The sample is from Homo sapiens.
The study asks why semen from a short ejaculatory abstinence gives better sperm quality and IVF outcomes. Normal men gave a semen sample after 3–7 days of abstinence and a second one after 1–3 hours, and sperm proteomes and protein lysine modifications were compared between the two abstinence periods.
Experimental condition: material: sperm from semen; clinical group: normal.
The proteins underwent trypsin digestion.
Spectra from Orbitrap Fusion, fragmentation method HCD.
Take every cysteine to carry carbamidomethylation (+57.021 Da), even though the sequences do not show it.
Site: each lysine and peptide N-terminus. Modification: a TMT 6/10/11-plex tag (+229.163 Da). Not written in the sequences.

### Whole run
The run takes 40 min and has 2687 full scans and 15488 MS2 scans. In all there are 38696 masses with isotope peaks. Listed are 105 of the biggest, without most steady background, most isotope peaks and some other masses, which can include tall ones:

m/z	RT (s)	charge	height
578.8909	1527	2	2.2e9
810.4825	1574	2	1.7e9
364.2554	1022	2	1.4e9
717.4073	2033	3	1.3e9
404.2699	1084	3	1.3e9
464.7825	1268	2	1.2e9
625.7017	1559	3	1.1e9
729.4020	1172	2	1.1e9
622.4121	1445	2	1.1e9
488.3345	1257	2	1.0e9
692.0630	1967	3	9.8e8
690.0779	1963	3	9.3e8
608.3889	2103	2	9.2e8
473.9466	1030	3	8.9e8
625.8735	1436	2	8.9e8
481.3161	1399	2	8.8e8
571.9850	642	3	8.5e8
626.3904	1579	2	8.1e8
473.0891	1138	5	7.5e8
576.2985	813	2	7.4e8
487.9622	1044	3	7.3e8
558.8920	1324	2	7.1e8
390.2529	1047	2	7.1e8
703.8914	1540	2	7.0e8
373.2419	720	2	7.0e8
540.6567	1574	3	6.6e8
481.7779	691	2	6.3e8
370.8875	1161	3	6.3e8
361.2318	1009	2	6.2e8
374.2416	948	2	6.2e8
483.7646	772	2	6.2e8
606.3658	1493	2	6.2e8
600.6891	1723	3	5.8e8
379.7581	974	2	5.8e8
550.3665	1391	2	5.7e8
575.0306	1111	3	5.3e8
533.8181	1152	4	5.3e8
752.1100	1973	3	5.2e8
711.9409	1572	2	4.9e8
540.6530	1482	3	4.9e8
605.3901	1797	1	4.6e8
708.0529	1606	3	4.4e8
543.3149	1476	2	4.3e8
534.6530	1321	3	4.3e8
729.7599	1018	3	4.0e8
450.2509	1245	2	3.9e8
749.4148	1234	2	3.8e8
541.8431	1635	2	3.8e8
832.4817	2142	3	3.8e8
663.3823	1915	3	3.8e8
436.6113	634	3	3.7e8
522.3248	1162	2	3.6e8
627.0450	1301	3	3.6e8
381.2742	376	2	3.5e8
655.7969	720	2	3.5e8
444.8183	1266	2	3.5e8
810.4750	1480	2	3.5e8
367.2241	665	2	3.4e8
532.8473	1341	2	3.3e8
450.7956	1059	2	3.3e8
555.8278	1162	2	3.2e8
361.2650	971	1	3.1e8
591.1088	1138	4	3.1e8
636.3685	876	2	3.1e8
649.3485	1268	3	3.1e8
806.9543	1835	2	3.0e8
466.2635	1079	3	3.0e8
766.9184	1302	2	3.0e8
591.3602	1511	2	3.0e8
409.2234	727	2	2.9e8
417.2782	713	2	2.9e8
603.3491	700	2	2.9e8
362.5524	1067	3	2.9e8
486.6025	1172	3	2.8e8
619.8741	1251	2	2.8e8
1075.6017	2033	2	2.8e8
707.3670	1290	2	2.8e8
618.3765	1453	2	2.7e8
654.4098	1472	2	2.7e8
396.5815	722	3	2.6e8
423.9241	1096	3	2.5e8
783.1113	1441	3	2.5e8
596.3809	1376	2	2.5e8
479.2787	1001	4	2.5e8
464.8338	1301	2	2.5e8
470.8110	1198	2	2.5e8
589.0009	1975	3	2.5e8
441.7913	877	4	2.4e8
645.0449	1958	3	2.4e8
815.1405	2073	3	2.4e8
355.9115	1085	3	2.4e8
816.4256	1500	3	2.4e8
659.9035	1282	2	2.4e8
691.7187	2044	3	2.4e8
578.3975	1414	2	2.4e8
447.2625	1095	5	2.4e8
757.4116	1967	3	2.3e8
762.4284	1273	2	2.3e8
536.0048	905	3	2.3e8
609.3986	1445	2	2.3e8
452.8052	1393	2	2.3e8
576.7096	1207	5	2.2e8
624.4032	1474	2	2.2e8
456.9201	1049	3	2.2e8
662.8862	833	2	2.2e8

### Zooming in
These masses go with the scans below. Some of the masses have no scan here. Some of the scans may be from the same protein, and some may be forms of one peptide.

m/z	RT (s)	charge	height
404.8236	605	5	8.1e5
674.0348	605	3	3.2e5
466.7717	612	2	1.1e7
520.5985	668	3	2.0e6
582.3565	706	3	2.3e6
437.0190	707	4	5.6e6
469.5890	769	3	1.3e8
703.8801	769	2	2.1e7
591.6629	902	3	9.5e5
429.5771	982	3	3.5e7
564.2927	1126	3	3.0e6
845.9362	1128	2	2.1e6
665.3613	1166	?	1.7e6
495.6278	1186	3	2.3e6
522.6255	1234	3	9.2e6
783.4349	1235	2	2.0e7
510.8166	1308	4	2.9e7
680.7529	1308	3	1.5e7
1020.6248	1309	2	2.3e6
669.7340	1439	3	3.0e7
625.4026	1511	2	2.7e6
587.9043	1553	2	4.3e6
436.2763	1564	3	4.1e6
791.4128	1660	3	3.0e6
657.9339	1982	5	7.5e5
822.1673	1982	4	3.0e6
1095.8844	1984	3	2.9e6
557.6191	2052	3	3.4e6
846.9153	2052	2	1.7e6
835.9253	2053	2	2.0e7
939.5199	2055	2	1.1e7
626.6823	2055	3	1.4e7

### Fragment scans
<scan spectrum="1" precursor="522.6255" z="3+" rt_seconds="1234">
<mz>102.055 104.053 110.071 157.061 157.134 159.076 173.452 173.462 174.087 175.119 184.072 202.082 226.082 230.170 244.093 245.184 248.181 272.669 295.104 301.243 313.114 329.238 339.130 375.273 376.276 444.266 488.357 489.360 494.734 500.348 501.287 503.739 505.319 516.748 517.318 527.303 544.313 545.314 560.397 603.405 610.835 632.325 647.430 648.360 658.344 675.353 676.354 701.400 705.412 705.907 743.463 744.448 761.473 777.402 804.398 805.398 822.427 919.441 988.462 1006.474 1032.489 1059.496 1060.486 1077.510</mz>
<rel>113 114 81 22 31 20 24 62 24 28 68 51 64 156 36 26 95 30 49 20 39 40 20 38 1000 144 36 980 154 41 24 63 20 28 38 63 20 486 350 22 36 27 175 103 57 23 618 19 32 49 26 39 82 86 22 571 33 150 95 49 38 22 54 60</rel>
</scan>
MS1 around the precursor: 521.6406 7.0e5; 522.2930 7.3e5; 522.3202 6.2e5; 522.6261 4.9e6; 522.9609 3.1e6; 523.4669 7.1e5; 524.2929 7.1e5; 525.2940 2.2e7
Ions assigned: y1+ +K = 376.276; y2+ +I = 489.360; y2++ = 245.184; y3+ +A = 560.397; y4+ +S = 647.430; y5+ +N = 761.473; b1+ +V = 329.238; b2+ +D = 444.266; b3+ +T = 545.314; b4+ +M = 676.354; b5+ +E = 805.398; b6+ +N = 919.441; b7+ +S = 1006.474; b8+ +A = 1077.510; y5-H2O+ = 743.463; y5-NH3+ = 744.448; b3-H2O+ = 527.303; b4-H2O+ = 658.344; b7-H2O+ = 988.462; b8-H2O+ = 1059.496; b8-NH3+ = 1060.486; a1+ = 301.243; a3+ = 517.318; a4+ = 648.360; a5+ = 777.402; int SA = 159.076; int NS-CO = 174.087; int NS-H2O = 184.072; int NS = 202.082; int EN-H2O = 226.082; int EN = 244.093; Imm-E = 102.055; Imm-M = 104.053; whole tag = 230.170
Candidates:
1. VDTMENSAIK (near certain)

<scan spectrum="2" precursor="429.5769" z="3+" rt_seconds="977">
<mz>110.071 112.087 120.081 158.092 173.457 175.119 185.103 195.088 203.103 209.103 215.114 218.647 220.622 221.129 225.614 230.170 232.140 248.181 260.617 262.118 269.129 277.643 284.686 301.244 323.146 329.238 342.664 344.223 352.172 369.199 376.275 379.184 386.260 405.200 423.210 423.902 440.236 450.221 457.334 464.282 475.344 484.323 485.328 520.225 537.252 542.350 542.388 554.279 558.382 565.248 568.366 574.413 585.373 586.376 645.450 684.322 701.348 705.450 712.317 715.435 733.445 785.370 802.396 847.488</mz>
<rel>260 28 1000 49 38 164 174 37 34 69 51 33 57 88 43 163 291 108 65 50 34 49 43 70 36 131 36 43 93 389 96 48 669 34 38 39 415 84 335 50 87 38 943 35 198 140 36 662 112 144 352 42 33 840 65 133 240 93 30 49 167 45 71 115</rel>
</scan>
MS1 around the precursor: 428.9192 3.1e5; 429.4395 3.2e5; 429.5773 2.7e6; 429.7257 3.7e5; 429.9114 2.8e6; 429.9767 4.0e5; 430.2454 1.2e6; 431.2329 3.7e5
Ions assigned: y1+ +R = 175.119; y2+ +G = 232.140; y3+ +H = 369.199; y3++ = 185.103; y4+ +A = 440.236; y4++ = 220.622; y5+ +N = 554.279; y5++ = 277.643; y6+ +F = 701.348; y7+ +T = 802.396; b1+ +V = 329.238; b2+ +G = 386.260; b3+ +V = 485.328; b4+ +T = 586.376; b5+ +F = 733.445; b6+ +N = 847.488; y1-NH3+ = 158.092; y2-NH3+ = 215.114; y3-NH3+ = 352.172; y4-NH3+ = 423.210; y5-NH3+ = 537.252; y5-NH3++ = 269.129; y6-NH3+ = 684.322; y6-NH3++ = 342.664; y7-NH3+ = 785.370; b4-H2O+ = 568.366; b5-H2O+ = 715.435; a1+ = 301.244; a3+ = 457.334; a4+ = 558.382; a5+ = 705.450; parent-NH3+++ = 423.902; int HG = 195.088; int AH = 209.103; int FN = 262.118; int NAH = 323.146; Imm-H = 110.071; Imm-R-NH3 = 112.087; Imm-F = 120.081; whole tag = 230.170
Candidates:
1. VGVTFNAHGR (near certain)

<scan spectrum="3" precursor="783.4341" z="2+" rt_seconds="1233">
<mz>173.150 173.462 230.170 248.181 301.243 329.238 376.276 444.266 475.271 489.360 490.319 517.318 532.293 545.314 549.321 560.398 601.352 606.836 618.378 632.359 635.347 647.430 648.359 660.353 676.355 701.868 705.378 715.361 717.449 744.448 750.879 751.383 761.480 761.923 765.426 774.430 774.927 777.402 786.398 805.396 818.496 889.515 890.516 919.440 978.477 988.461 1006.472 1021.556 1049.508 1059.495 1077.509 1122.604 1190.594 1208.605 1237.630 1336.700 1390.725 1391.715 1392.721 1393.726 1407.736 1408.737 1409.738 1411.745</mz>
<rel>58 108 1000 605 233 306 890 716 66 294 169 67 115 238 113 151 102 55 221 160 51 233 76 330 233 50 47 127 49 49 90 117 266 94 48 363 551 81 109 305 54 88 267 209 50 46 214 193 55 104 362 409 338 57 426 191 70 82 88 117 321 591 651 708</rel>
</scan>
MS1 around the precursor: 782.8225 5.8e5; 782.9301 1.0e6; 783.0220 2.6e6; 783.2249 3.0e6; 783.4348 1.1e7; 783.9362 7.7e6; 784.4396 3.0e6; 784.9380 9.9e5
The same neutral mass as scan 1, in a different charge state and at about the same time. Recurring here: that scan's b6+, b7+, b8+, y1+, y2+, y3+, y4+ and y5+.
Ions assigned: y1+ +K = 376.276; y2+ +I = 489.360; y3+ +A = 560.398; y4+ +S = 647.430; y5+ +N = 761.480; y6+ +E = 890.516; y7+ +M = 1021.556; y8+ +T = 1122.604; y9+ +D = 1237.630; b1+ +V = 329.238; b2+ +D = 444.266; b3+ +T = 545.314; b4+ +M = 676.355; b5+ +E = 805.396; b6+ +N = 919.440; b7+ +S = 1006.472; b8+ +A = 1077.509; b9+ +I = 1190.594; y5-NH3+ = 744.448; b7-H2O+ = 988.461; b8-H2O+ = 1059.495; a1+ = 301.243; a3+ = 517.318; a4+ = 648.359; a5+ = 777.402; a7+ = 978.477; a8+ = 1049.508; parent-H2O++ = 774.430; parent-NH3++ = 774.927; whole tag = 230.170
Candidates:
1. VDTMENSAIK (near certain)

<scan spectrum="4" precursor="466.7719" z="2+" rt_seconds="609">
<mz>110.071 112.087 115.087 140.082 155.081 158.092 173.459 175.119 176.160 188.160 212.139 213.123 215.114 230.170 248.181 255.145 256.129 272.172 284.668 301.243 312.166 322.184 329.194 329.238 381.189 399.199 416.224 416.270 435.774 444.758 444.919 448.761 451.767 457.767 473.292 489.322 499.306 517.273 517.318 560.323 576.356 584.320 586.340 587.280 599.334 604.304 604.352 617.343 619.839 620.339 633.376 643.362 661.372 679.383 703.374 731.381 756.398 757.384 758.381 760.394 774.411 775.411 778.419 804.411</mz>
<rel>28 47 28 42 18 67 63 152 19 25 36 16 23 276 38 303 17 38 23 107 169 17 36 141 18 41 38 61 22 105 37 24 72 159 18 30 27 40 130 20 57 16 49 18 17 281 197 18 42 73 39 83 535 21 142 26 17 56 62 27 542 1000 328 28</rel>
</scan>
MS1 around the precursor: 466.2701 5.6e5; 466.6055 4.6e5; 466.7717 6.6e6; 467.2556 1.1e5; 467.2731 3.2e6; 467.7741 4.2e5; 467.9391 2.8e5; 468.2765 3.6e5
Ions assigned: y1+ +R = 175.119; y2+ +P = 272.172; y3+ +G = 329.194; y4+ +S = 416.224; y5+ +T = 517.273; y6+ +S = 604.304; b1+ +V = 329.238; b2+ +S = 416.270; b3+ +T = 517.318; b4+ +S = 604.352; b5+ +G = 661.372; y1-NH3+ = 158.092; y2-NH3+ = 255.145; y3-NH3+ = 312.166; y4-NH3+ = 399.199; y6-NH3+ = 587.280; b3-H2O+ = 499.306; b4-H2O+ = 586.340; b5-H2O+ = 643.362; a1+ = 301.243; a3+ = 489.322; a4+ = 576.356; a5+ = 633.376; parent-H2O++ = 457.767; int GP = 155.081; Imm-R-NH3 = 112.087; whole tag = 230.170
Candidates:
1. VSTSGPR (near certain)

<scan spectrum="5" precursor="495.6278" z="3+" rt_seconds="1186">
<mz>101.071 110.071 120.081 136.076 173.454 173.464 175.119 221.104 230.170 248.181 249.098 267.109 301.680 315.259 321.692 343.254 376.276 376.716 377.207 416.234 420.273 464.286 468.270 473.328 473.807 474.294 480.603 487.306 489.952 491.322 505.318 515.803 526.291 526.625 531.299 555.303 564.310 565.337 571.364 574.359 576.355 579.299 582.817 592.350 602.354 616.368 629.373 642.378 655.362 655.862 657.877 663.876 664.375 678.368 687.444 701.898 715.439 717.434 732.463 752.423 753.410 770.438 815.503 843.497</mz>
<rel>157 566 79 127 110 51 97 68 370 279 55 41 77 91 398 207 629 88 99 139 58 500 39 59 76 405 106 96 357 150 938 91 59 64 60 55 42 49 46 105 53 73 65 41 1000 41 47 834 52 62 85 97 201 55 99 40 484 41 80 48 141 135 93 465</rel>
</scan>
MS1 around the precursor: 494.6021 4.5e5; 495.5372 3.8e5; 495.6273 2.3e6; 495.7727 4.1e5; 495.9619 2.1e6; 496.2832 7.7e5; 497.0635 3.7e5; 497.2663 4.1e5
Ions assigned: y1+ +K = 376.276; y2+ +E = 505.318; y3+ +H = 642.378; y3++ = 321.692; y4+ +Q = 770.438; b1+ +L = 343.254; b2+ +M = 474.294; b3+ +Q = 602.354; b4+ +L = 715.439; b5+ +Q = 843.497; b7++ +HE = 555.303; y2-H2O+ = 487.306; y4-H2O+ = 752.423; y4-NH3+ = 753.410; y4-H2O++ = 376.716; y4-NH3++ = 377.207; a1+ = 315.259; a3+ = 574.359; a4+ = 687.444; a5+ = 815.503; parent-NH3+++ = 489.952; int HE-H2O = 249.098; int HE = 267.109; Imm-Q = 101.071; Imm-H = 110.071; whole tag = 230.170
Candidates:
1. LMQLQHEK (near certain)

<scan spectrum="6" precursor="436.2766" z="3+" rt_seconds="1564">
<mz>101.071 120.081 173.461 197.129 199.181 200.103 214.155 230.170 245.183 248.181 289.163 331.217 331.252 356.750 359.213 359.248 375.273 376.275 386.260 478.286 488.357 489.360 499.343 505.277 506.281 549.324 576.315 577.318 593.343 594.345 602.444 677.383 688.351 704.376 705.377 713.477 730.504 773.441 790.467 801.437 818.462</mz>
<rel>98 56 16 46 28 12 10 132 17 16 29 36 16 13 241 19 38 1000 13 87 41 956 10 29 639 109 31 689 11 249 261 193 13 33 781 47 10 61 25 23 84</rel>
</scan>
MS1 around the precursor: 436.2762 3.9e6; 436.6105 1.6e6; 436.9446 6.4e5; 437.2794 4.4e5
Ions assigned: y1+ +K = 376.275; y2+ +I = 489.360; y2++ = 245.183; y3+ +I = 602.444; y4+ +Q = 730.504; b1+ +E = 359.213; b2+ +F = 506.281; b3+ +A = 577.318; b4+ +Q = 705.377; b5+ +I = 818.462; y1-NH3+ = 359.248; y4-NH3+ = 713.477; b4-NH3+ = 688.351; b5-NH3+ = 801.437; a1+ = 331.217; a2+ = 478.286; a3+ = 549.324; a4+ = 677.383; a5+ = 790.467; int AQ = 200.103; Imm-Q = 101.071; Imm-F = 120.081; whole tag = 230.170
Candidates:
1. EFAQIIK (likely)
2. EFAQLIK (long shot)

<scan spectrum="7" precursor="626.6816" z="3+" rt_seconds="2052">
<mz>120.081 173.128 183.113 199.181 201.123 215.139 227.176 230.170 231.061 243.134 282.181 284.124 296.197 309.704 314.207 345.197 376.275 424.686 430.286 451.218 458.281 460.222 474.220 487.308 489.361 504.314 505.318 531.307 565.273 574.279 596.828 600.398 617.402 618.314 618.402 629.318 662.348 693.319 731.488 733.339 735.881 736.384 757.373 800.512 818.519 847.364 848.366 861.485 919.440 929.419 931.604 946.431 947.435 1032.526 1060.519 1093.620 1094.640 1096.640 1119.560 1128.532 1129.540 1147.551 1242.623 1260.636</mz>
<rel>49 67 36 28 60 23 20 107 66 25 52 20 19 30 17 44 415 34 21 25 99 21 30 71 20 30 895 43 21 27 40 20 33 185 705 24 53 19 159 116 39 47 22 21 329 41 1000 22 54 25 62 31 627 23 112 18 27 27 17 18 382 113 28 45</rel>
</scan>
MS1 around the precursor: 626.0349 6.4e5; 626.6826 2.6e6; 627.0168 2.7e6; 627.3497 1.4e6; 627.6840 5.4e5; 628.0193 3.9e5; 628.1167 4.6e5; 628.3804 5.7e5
Ions assigned: y1+ +K = 376.275; y2+ +E = 505.318; y3+ +L = 618.402; y3++ = 309.704; y4+ +L = 731.488; y5+ +S = 818.519; y6+ +L = 931.604; b1+ +D = 345.197; b2+ +I = 458.281; b3+ +C = 618.314; b4+ +N[+0.9840] = 733.339; b5+ +D = 848.366; b6+ +V = 947.435; b7+ +L = 1060.519; b8+ +S = 1147.551; b9+ +L = 1260.636; y2-H2O+ = 487.308; y3-H2O+ = 600.398; y5-H2O+ = 800.512; b6-H2O+ = 929.419; b8-H2O+ = 1129.540; b9-H2O+ = 1242.623; a2+ = 430.286; a6+ = 919.440; a7+ = 1032.526; a8+ = 1119.560; int LS-CO = 173.128; int LS-H2O = 183.113; int LL-CO = 199.181; int LS = 201.123; int LE-CO = 215.139; int LL = 227.176; int N[+0.9840]D = 231.061; int LE = 243.134; int LSL-H2O = 296.197; int LSL = 314.207; whole tag = 230.170
Candidates:
1. DICN[+0.9840]DVLSLLEK (near certain)

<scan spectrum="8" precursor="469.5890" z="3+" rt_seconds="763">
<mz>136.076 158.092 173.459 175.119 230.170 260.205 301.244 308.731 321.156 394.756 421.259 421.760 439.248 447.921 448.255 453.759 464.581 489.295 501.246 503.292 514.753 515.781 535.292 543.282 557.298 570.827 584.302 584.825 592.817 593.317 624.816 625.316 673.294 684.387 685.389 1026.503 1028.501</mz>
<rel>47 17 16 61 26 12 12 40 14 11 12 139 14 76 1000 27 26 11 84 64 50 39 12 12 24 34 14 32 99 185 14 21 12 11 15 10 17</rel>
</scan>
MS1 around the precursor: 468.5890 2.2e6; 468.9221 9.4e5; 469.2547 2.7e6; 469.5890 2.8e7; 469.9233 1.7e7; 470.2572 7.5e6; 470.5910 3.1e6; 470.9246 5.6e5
Ions assigned: y1+ +R = 175.119; y3+ +YY = 501.246; y5+ +GD = 673.294; y6++ +K = 515.781; b4++ = 453.759; b5++ +Y = 535.292; y1-NH3+ = 158.092; y2-NH3+ = 321.156; parent-CH4SO+++ = 448.255; Imm-Y = 136.076; whole tag = 230.170
Candidates:
1. M[+15.9949]KGDYYR (very likely)

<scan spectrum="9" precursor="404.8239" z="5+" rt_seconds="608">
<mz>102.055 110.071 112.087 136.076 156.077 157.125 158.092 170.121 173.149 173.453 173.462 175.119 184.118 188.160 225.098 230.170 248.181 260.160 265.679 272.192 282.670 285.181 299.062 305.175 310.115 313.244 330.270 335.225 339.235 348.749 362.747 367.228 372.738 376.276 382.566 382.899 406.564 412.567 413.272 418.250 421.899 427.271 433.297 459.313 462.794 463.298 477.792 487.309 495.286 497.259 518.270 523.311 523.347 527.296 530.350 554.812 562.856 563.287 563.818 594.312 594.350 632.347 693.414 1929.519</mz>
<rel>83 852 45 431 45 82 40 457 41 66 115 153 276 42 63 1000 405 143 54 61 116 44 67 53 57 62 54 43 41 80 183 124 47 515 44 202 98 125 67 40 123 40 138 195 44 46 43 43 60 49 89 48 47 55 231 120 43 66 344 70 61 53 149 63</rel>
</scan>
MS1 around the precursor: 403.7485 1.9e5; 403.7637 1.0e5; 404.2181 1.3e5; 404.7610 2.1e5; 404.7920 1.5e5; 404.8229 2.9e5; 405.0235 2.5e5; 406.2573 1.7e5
Ions assigned: y1+ +K = 376.276; y2+ +M[+15.9949] = 523.311; y3+ +A = 594.350; b1+ +H = 367.228; b1++ = 184.118; b2++ +K = 362.747; b3++ +E = 427.271; b3+++ = 285.181; b4++ +T = 477.792; b6++ +GN[+0.9840] = 563.818; b7++ +H = 632.347; b7+++ = 421.899; y2-CH4SO+ = 459.313; y3-CH4SO+ = 530.350; y4-CH4SO+ = 693.414; b6-H2O++ = 554.812; a1+ = 339.235; int GN[+0.9840]H = 310.115; Imm-E = 102.055; Imm-H = 110.071; Imm-Y = 136.076; whole tag = 230.170
Candidates:
1. HKETGN[+0.9840]HYAM[+15.9949]K (near certain)

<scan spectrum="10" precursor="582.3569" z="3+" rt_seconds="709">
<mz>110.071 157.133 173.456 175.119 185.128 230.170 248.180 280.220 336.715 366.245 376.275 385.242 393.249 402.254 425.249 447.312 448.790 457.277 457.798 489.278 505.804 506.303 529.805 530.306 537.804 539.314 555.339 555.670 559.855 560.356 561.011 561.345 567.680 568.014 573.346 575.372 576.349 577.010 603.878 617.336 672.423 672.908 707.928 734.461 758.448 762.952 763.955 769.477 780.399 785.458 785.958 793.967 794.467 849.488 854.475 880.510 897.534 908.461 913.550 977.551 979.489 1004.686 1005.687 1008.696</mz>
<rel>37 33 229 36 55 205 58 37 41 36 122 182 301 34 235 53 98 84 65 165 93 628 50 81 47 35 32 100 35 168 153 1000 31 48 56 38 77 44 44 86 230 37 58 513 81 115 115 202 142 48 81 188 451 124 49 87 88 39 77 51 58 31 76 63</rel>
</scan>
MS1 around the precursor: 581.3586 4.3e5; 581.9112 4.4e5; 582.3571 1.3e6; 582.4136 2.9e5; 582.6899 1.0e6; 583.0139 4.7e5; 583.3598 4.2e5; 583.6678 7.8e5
Ions assigned: y1+ +K = 376.275; y5+ = 734.461; y6+ +N[+0.9840] = 849.488; y6++ = 425.249; y7++ +K = 603.878; y9++ +AH = 707.928; b2+ +TA = 402.254; b3+ +H = 539.314; b4++ +K = 448.790; b5++ +N[+0.9840] = 506.303; parent-H2O+++ = 576.349; Imm-H = 110.071; whole tag = 230.170
Candidates:
1. TAHKN[+0.9840]GSTLK (near certain)

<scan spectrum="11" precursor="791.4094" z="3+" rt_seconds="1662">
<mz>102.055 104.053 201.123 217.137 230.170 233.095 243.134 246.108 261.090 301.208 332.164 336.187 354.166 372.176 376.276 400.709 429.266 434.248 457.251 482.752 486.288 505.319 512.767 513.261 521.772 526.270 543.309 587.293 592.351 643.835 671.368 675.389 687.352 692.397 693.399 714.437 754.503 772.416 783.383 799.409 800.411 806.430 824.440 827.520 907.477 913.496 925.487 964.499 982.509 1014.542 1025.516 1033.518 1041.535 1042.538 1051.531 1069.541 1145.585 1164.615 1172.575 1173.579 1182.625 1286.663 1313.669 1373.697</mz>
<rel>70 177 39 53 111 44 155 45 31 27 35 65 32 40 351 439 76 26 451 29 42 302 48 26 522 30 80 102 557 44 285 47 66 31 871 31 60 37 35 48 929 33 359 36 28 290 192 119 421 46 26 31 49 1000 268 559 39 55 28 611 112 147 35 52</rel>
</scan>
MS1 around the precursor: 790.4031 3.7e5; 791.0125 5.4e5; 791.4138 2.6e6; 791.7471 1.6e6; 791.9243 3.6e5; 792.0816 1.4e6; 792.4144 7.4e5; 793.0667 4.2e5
Ions assigned: no assignments
Candidates: unidentified

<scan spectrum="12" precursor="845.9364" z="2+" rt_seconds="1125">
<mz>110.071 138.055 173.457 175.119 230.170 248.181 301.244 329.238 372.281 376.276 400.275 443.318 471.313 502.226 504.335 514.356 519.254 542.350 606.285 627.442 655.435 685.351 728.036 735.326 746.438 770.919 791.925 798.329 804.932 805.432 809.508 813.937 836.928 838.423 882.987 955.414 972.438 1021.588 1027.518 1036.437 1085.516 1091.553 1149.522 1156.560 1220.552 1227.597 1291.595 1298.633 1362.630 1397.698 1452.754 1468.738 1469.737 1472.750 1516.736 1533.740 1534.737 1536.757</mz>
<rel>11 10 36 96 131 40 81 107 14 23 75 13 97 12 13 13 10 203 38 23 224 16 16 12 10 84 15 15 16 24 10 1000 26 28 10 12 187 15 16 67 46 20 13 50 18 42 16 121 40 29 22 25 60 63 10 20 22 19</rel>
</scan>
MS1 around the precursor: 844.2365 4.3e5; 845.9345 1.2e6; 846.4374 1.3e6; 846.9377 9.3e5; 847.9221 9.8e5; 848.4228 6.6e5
Ions assigned: y1+ +R = 175.119; y4+ +TQD = 519.254; y5+ +S = 606.285; y6+ +E = 735.326; y9+ +PGM[+15.9949] = 1036.437; y10+ +L = 1149.522; y11+ +A = 1220.552; y12+ +A = 1291.595; y13+ +A = 1362.630; b1+ +V = 329.238; b2+ +A = 400.275; b3+ +A = 471.313; b4+ +A = 542.350; b5+ +L = 655.435; b7+ +PG = 809.508; y4-NH3+ = 502.226; y9-CH4SO+ = 972.438; y10-CH4SO+ = 1085.516; y11-CH4SO+ = 1156.560; y12-CH4SO+ = 1227.597; y13-CH4SO+ = 1298.633; b9-CH4SO+ = 1021.588; b13-CH4SO+ = 1452.754; a1+ = 301.244; a2+ = 372.281; a3+ = 443.318; a4+ = 514.356; a5+ = 627.442; parent-CH4SO++ = 813.937; parent-H2O++ = 836.928; whole tag = 230.170
Candidates:
1. VAAALPGM[+15.9949]ESTQDR (near certain)

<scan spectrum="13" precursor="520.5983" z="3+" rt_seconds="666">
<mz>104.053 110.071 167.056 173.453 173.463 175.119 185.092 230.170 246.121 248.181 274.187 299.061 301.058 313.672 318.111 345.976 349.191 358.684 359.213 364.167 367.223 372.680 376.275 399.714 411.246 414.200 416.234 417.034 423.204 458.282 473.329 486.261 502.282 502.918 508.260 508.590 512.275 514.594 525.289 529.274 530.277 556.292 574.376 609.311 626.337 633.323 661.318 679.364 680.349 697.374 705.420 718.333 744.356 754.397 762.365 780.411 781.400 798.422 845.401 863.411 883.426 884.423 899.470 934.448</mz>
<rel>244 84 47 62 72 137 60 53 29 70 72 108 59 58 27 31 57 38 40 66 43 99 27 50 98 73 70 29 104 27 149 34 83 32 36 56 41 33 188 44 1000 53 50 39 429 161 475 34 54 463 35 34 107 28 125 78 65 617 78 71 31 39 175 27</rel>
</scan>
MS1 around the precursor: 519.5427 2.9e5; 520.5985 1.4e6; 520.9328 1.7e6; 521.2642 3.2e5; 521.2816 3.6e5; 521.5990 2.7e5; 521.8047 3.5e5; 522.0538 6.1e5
Ions assigned: y1+ +R = 175.119; y2+ +V = 274.187; y3+ +H = 411.246; y4+ +N = 525.289; y5+ +T = 626.337; y5++ = 313.672; y6+ +A = 697.374; y6++ = 349.191; y7+ +T = 798.422; y7++ = 399.714; y8+ +T = 899.470; b1+ +E = 359.213; b2+ +G = 416.234; b3+ +N = 530.277; b4+ +M = 661.318; b5+ +T = 762.365; b6+ +T = 863.411; b7+ +A = 934.448; y4-NH3+ = 508.260; y5-NH3+ = 609.311; y6-H2O+ = 679.364; y6-NH3+ = 680.349; y7-H2O+ = 780.411; y7-NH3+ = 781.400; b5-H2O+ = 744.356; b6-H2O+ = 845.401; a3+ = 502.282; a4+ = 633.323; parent-H2O+++ = 514.594; Imm-M = 104.053; Imm-H = 110.071; whole tag = 230.170
Candidates:
1. EGNMTTATNHVR (near certain)

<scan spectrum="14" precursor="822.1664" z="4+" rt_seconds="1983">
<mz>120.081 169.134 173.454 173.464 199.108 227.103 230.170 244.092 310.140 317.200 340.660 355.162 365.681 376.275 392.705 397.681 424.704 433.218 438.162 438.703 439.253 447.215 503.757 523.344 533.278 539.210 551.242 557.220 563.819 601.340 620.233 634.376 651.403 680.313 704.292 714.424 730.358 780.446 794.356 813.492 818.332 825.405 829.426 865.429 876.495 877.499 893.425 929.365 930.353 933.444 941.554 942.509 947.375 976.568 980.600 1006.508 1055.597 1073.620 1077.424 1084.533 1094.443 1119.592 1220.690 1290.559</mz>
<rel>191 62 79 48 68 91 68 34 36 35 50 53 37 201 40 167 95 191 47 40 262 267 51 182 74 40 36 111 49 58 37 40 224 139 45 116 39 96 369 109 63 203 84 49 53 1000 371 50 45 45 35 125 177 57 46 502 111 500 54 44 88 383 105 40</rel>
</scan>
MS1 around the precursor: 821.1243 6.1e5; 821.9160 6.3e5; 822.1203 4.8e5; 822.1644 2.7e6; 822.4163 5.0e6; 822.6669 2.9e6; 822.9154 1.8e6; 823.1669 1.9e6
Ions assigned: y1+ +K = 376.275; y2+ +F = 523.344; y3+ +Q = 651.403; y4+ +E = 780.446; y5+ +P = 877.499; y5++ = 439.253; y6+ +V = 976.568; y7+ +P = 1073.620; y8+ +F = 1220.690; b1+ +S = 317.200; b3+ +SE = 533.278; b4+ +M[+15.9949] = 680.313; b5+ +N = 794.356; b6+ +V = 893.425; b7+ +L = 1006.508; b8+ +I = 1119.592; y3-NH3+ = 634.376; b5-CH4SO+ = 730.358; b6-CH4SO+ = 829.426; b7-CH4SO+ = 942.509; b8-CH4SO+ = 1055.597; a6+ = 865.429; int PT = 199.108; int PE = 227.103; int NE = 244.092; int PEQ = 355.162; int PTEGGD = 557.220; Imm-F = 120.081; whole tag = 230.170
Candidates:
1. SSEM[+15.9949]NVLIPTEGGDFNEFPVPEQFK (near certain)

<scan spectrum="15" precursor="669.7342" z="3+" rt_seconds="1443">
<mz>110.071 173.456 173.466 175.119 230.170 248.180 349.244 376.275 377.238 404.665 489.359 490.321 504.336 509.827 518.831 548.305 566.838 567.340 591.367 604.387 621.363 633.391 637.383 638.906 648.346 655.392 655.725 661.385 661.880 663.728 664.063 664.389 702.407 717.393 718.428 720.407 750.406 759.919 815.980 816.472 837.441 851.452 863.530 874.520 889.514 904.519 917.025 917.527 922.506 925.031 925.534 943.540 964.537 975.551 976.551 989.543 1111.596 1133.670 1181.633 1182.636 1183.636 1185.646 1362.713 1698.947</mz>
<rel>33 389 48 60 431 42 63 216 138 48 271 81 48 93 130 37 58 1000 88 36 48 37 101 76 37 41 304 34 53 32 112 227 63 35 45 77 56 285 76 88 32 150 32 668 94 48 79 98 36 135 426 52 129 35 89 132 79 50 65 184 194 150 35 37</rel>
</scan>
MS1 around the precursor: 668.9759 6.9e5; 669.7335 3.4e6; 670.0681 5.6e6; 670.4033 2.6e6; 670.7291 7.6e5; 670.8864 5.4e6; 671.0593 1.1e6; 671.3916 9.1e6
Ions assigned: y1+ +K = 376.275; y2+ +I = 489.359; y3+ +D = 604.387; y4+ +N = 718.428; y6+ +GV = 874.520; y7+ +N[+0.9840] = 989.543; y11++ = 815.980; b1+ +F = 377.238; b3+ +GN = 548.305; b4+ +L = 661.385; b5++ +K = 509.827; b6+ +N[+0.9840] = 1133.670; b6++ = 567.340; b9++ +GVN = 702.407; b10++ +D = 759.919; a1+ = 349.244; a4+ = 633.391; parent-H2O+++ = 663.728; parent-NH3+++ = 664.063; whole tag = 230.170
Candidates:
1. FGNLKN[+0.9840]GVNDIK (near certain)

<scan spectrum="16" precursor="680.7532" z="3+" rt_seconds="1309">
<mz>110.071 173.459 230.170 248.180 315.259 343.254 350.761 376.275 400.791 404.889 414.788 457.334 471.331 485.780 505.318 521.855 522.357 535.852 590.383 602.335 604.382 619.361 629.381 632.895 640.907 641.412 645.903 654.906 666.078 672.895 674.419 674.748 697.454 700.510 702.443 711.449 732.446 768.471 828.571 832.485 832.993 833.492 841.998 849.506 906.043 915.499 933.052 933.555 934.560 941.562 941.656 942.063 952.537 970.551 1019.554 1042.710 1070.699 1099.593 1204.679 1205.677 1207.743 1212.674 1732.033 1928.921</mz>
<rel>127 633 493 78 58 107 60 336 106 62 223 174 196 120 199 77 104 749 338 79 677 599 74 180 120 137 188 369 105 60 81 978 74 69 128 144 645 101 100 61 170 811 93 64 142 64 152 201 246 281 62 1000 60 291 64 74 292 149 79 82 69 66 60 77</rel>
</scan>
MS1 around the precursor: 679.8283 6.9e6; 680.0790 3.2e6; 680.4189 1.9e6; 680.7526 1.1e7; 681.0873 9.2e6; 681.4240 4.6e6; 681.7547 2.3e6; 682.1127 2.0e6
Ions assigned: y1+ +K = 376.275; y2+ +E = 505.318; y3+ +N = 619.361; y4+ +L = 732.446; y5+ +T = 833.492; y6+ +H = 970.551; y6++ = 485.780; y7+ +E = 1099.593; y8+ +I = 1212.674; y10++ +KQ = 849.506; b1+ +L = 343.254; b2+ +K = 700.510; b2++ = 350.761; b3+ +Q = 828.571; b3++ = 414.788; b4+ +I = 941.656; b4++ = 471.331; b5+ +E = 1070.699; b5++ = 535.852; b6++ +H = 604.382; b7++ +T = 654.906; b8++ +L = 711.449; b9++ +N = 768.471; b10++ +E = 832.993; y3-NH3+ = 602.335; y6-H2O+ = 952.537; b7-H2O++ = 645.903; b8-H2O++ = 702.443; a1+ = 315.259; parent-H2O+++ = 674.748; Imm-H = 110.071; whole tag = 230.170
Candidates:
1. LKQIEHTLNEK (near certain)

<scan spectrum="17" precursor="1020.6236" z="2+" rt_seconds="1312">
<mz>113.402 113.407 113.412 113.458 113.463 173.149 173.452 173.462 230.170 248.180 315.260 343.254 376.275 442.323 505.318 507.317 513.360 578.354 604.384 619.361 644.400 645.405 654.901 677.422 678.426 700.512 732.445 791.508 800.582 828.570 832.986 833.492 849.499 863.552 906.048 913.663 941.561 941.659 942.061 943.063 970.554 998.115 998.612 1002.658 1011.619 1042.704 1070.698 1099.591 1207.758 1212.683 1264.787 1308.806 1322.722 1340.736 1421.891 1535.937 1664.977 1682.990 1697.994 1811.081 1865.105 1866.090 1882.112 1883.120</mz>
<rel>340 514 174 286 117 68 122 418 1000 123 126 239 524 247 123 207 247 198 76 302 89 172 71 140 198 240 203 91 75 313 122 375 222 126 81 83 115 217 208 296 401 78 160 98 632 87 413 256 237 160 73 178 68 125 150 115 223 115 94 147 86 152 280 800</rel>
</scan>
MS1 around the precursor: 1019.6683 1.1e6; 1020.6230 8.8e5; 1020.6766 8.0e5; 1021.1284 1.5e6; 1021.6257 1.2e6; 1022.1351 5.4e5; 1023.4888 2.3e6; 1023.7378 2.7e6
Same neutral mass as scan 16, in a different charge state and at about the same time. The peaks in common include that scan's y2+, y3+, y4+, y5+, y6+, y7+, y8+ and y10++.
Ions assigned: y1+ +K = 376.275; y2+ +E = 505.318; y3+ +N = 619.361; y4+ +L = 732.445; y5+ +T = 833.492; y6+ +H = 970.554; y7+ +E = 1099.591; y8+ +I = 1212.683; y9+ +Q = 1340.736; y10+ +K = 1697.994; y10++ = 849.499; b1+ +L = 343.254; b2+ +K = 700.512; b3+ +Q = 828.570; b4+ +I = 941.659; b5+ +E = 1070.698; b6+ +H = 1207.758; b6++ = 604.384; b7+ +T = 1308.806; b7++ = 654.901; b8+ +L = 1421.891; b9+ +N = 1535.937; b10+ +E = 1664.977; b10++ = 832.986; y9-H2O+ = 1322.722; a1+ = 315.260; a3+ = 800.582; a4+ = 913.663; a5+ = 1042.704; parent-H2O++ = 1011.619; whole tag = 230.170
Candidates:
1. LKQIEHTLNEK (near certain)

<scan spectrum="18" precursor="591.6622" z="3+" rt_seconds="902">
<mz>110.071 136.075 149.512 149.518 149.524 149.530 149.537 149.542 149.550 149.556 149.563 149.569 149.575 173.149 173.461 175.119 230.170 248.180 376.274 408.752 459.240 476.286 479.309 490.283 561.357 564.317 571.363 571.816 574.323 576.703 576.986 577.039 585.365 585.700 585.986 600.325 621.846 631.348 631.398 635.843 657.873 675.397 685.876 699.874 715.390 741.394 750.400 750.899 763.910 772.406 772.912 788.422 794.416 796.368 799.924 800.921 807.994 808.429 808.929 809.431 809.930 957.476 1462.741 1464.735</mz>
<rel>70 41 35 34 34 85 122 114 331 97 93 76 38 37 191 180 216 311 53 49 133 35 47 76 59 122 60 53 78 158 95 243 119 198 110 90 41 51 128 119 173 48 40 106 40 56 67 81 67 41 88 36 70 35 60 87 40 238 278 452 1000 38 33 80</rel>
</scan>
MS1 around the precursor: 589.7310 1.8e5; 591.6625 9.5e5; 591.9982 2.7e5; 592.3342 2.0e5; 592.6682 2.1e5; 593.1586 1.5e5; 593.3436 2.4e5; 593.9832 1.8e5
Ions assigned: y1+ +R = 175.119; y5+ = 574.323; y6+ +G = 631.348; y7+ +Y = 794.416; y8+ +Y = 957.476; y9++ +K = 657.873; y10++ +D = 715.390; b2+ +ND = 459.240; b3++ +K = 408.752; b4++ +Y = 490.283; b5++ +Y = 571.816; b6++ +G = 600.325; b7++ +A = 635.843; b8++ +Q = 699.874; b9++ +T = 750.400; b10++ +V = 799.924; b9-H2O++ = 741.394; parent-NH3+++ = 585.986; Imm-Y = 136.075; whole tag = 230.170; b9++ iso1 = 750.899
Candidates:
1. NDKYYGAQTVR (near certain)

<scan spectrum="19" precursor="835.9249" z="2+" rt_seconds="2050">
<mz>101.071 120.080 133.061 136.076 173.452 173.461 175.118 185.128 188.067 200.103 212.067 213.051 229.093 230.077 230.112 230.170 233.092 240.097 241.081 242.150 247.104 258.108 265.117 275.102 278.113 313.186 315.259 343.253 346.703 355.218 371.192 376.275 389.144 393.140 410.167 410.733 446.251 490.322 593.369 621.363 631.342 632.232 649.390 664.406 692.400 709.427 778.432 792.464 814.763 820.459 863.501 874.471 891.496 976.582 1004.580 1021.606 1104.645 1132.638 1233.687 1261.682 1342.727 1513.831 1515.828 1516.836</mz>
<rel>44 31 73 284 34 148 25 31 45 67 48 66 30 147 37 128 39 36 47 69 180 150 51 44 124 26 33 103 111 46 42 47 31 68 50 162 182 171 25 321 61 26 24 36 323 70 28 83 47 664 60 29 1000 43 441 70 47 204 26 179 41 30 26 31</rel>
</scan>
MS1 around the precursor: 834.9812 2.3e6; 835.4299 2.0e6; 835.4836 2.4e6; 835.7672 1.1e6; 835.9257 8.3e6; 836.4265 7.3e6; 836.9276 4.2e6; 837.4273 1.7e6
Ions assigned: y1+ +N = 133.061; y2+ +N = 247.104; y3+ +Y = 410.167; b1+ +L = 343.253; b2+ +F = 490.322; b3+ +M = 621.363; b4+ +A = 692.400; b5+ +Q = 820.459; b6+ +A = 891.496; b7+ +L = 1004.580; b8+ +Q = 1132.638; b9+ +E = 1261.682; y2-H2O+ = 229.093; y2-NH3+ = 230.077; y3-NH3+ = 393.140; b6-NH3+ = 874.471; a1+ = 315.259; a3+ = 593.369; a4+ = 664.406; a5+ = 792.464; a6+ = 863.501; a7+ = 976.582; a8+ = 1104.645; a9+ = 1233.687; int AL = 185.128; int AQ = 200.103; int QE-CO = 230.112; int QE-H2O = 240.097; int LQ = 242.150; int QE = 258.108; int YN = 278.113; int QAL = 313.186; int LQE = 371.192; Imm-Q = 101.071; Imm-F = 120.080; Imm-Y = 136.076; whole tag = 230.170
Candidates:
1. LFMAQALQEYNN (near certain)

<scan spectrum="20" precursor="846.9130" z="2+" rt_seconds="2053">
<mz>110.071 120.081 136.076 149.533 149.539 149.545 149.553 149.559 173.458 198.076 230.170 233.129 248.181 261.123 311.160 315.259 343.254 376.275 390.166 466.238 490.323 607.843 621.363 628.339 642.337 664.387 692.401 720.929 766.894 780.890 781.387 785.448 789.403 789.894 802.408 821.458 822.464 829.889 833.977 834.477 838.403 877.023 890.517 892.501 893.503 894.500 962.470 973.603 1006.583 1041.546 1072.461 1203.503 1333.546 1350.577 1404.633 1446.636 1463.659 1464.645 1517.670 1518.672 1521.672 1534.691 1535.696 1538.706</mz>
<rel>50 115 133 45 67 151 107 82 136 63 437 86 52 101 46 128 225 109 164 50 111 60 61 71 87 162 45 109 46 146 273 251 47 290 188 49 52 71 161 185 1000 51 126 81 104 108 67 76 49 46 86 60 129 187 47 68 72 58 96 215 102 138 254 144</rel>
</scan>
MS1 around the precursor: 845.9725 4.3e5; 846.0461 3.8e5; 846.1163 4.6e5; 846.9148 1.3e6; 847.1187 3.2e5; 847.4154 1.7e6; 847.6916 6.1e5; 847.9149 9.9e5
Ions assigned: no assignments
Candidates: no confident match

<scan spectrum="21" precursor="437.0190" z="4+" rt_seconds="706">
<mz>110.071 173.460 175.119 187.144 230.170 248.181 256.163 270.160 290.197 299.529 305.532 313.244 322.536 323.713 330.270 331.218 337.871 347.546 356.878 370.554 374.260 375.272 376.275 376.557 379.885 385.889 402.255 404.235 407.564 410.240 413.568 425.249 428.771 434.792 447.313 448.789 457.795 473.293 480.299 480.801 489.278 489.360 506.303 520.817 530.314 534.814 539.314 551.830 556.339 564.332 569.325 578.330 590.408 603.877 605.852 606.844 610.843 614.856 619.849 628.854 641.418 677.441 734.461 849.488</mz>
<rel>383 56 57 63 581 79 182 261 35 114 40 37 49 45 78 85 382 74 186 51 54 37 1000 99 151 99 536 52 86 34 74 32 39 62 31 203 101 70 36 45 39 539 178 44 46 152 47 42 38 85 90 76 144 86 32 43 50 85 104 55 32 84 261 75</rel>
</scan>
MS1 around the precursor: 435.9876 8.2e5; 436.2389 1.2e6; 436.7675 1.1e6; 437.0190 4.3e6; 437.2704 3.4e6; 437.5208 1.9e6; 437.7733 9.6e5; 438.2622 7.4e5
The same neutral mass as scan 10, in a different charge state and at about the same time. The peaks in common include scan 10's b3+, b4++, b5++, y1+, y5+, y6+, y6++ and y7++.
Ions assigned: y1+ +K = 376.275; y2+ +L = 489.360; y3+ +T = 590.408; y4+ +S = 677.441; y5+ +G = 734.461; y6+ +N[+0.9840] = 849.488; y6++ = 425.249; y7++ +K = 603.877; b1+ +T = 331.218; b2+ +A = 402.255; b3+ +H = 539.314; b3++ = 270.160; b4++ +K = 448.789; b4+++ = 299.529; b5++ +N[+0.9840] = 506.303; b5+++ = 337.871; b6++ +G = 534.814; b6+++ = 356.878; b7++ +S = 578.330; b7+++ = 385.889; b8++ +T = 628.854; b7-H2O++ = 569.325; b8-H2O++ = 619.849; a2+ = 374.260; int KN[+0.9840] = 473.293; int KN[+0.9840]G = 530.314; Imm-H = 110.071; whole tag = 230.170
Candidates:
1. TAHKN[+0.9840]GSTLK (near certain)

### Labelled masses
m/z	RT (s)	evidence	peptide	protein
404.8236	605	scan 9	HKETGN[+0.9840]HYAM[+15.9949]K	PRKACA
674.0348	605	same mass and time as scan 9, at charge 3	HKETGN[+0.9840]HYAM[+15.9949]K	PRKACA
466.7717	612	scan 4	VSTSGPR	KRT8 (or a close relative)
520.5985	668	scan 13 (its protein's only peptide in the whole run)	EGNMTTATNHVR	TTC21A (or a close relative) (rests on one peptide)
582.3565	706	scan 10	TAHKN[+0.9840]GSTLK	FH
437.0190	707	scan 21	TAHKN[+0.9840]GSTLK	FH
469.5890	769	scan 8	M[+15.9949]KGDYYR	YWHAZ (or a close relative)
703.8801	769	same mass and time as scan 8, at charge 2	M[+15.9949]KGDYYR	YWHAZ (or a close relative)
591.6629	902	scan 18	NDKYYGAQTVR	FH
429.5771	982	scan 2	VGVTFNAHGR	PPEF1
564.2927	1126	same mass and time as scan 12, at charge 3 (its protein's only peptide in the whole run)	VAAALPGM[+15.9949]ESTQDR	RAB6A (rests on one peptide)
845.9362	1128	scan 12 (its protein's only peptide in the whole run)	VAAALPGM[+15.9949]ESTQDR	RAB6A (rests on one peptide)
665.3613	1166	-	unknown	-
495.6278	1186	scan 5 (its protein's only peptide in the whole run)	LMQLQHEK	CCDC6 (rests on one peptide)
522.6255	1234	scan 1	VDTMENSAIK	PPEF1
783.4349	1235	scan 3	VDTMENSAIK	PPEF1
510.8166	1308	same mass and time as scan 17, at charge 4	LKQIEHTLNEK	PRKACA (or a close relative)
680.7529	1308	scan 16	LKQIEHTLNEK	PRKACA (or a close relative)
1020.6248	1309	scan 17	LKQIEHTLNEK	PRKACA (or a close relative)
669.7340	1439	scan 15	FGNLKN[+0.9840]GVNDIK	PRKACA
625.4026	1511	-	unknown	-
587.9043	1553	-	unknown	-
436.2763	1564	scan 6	EFAQIIK (I or L uncertain)	FH (or a close relative)
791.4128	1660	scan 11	unknown	-
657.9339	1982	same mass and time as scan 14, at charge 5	SSEM[+15.9949]NVLIPTEGGDFNEFPVPEQFK	CAP1
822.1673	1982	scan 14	SSEM[+15.9949]NVLIPTEGGDFNEFPVPEQFK	CAP1
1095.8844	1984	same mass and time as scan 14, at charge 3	SSEM[+15.9949]NVLIPTEGGDFNEFPVPEQFK	CAP1
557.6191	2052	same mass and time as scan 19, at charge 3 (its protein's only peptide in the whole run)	LFMAQALQEYNN	EIF3H (rests on one peptide)
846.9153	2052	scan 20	unknown	-
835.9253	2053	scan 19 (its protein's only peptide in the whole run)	LFMAQALQEYNN	EIF3H (rests on one peptide)
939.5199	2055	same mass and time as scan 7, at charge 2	DICN[+0.9840]DVLSLLEK	YWHAZ
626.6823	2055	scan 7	DICN[+0.9840]DVLSLLEK	YWHAZ

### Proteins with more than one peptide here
- Scans 1, 2 and 3: 2 peptides of Serine/threonine-protein phosphatase with EF-hands 1 (PPEF1, O14829). These scans cover residues 328-337 and 466-475 of its 653 residues.
- Scans 6, 10, 18 and 21: 3 peptides of Fumarate hydratase, mitochondrial (FH, P07954). These scans cover residues 64-74, 224-230 and 474-483 of its 510 residues. 1 of the peptides could also come from a close relative.
- Scans 7 and 8: 2 peptides of 14-3-3 protein zeta/delta (YWHAZ, P63104). These scans cover residues 92-103 and 121-127 of its 245 residues. 1 of the peptides could also come from a close relative.
- Scans 9, 15, 16 and 17: 3 peptides of cAMP-dependent protein kinase catalytic subunit alpha (PRKACA, P17612). These scans cover residues 63-73, 83-93 and 282-293 of its 351 residues. 1 of the peptides could also come from a close relative.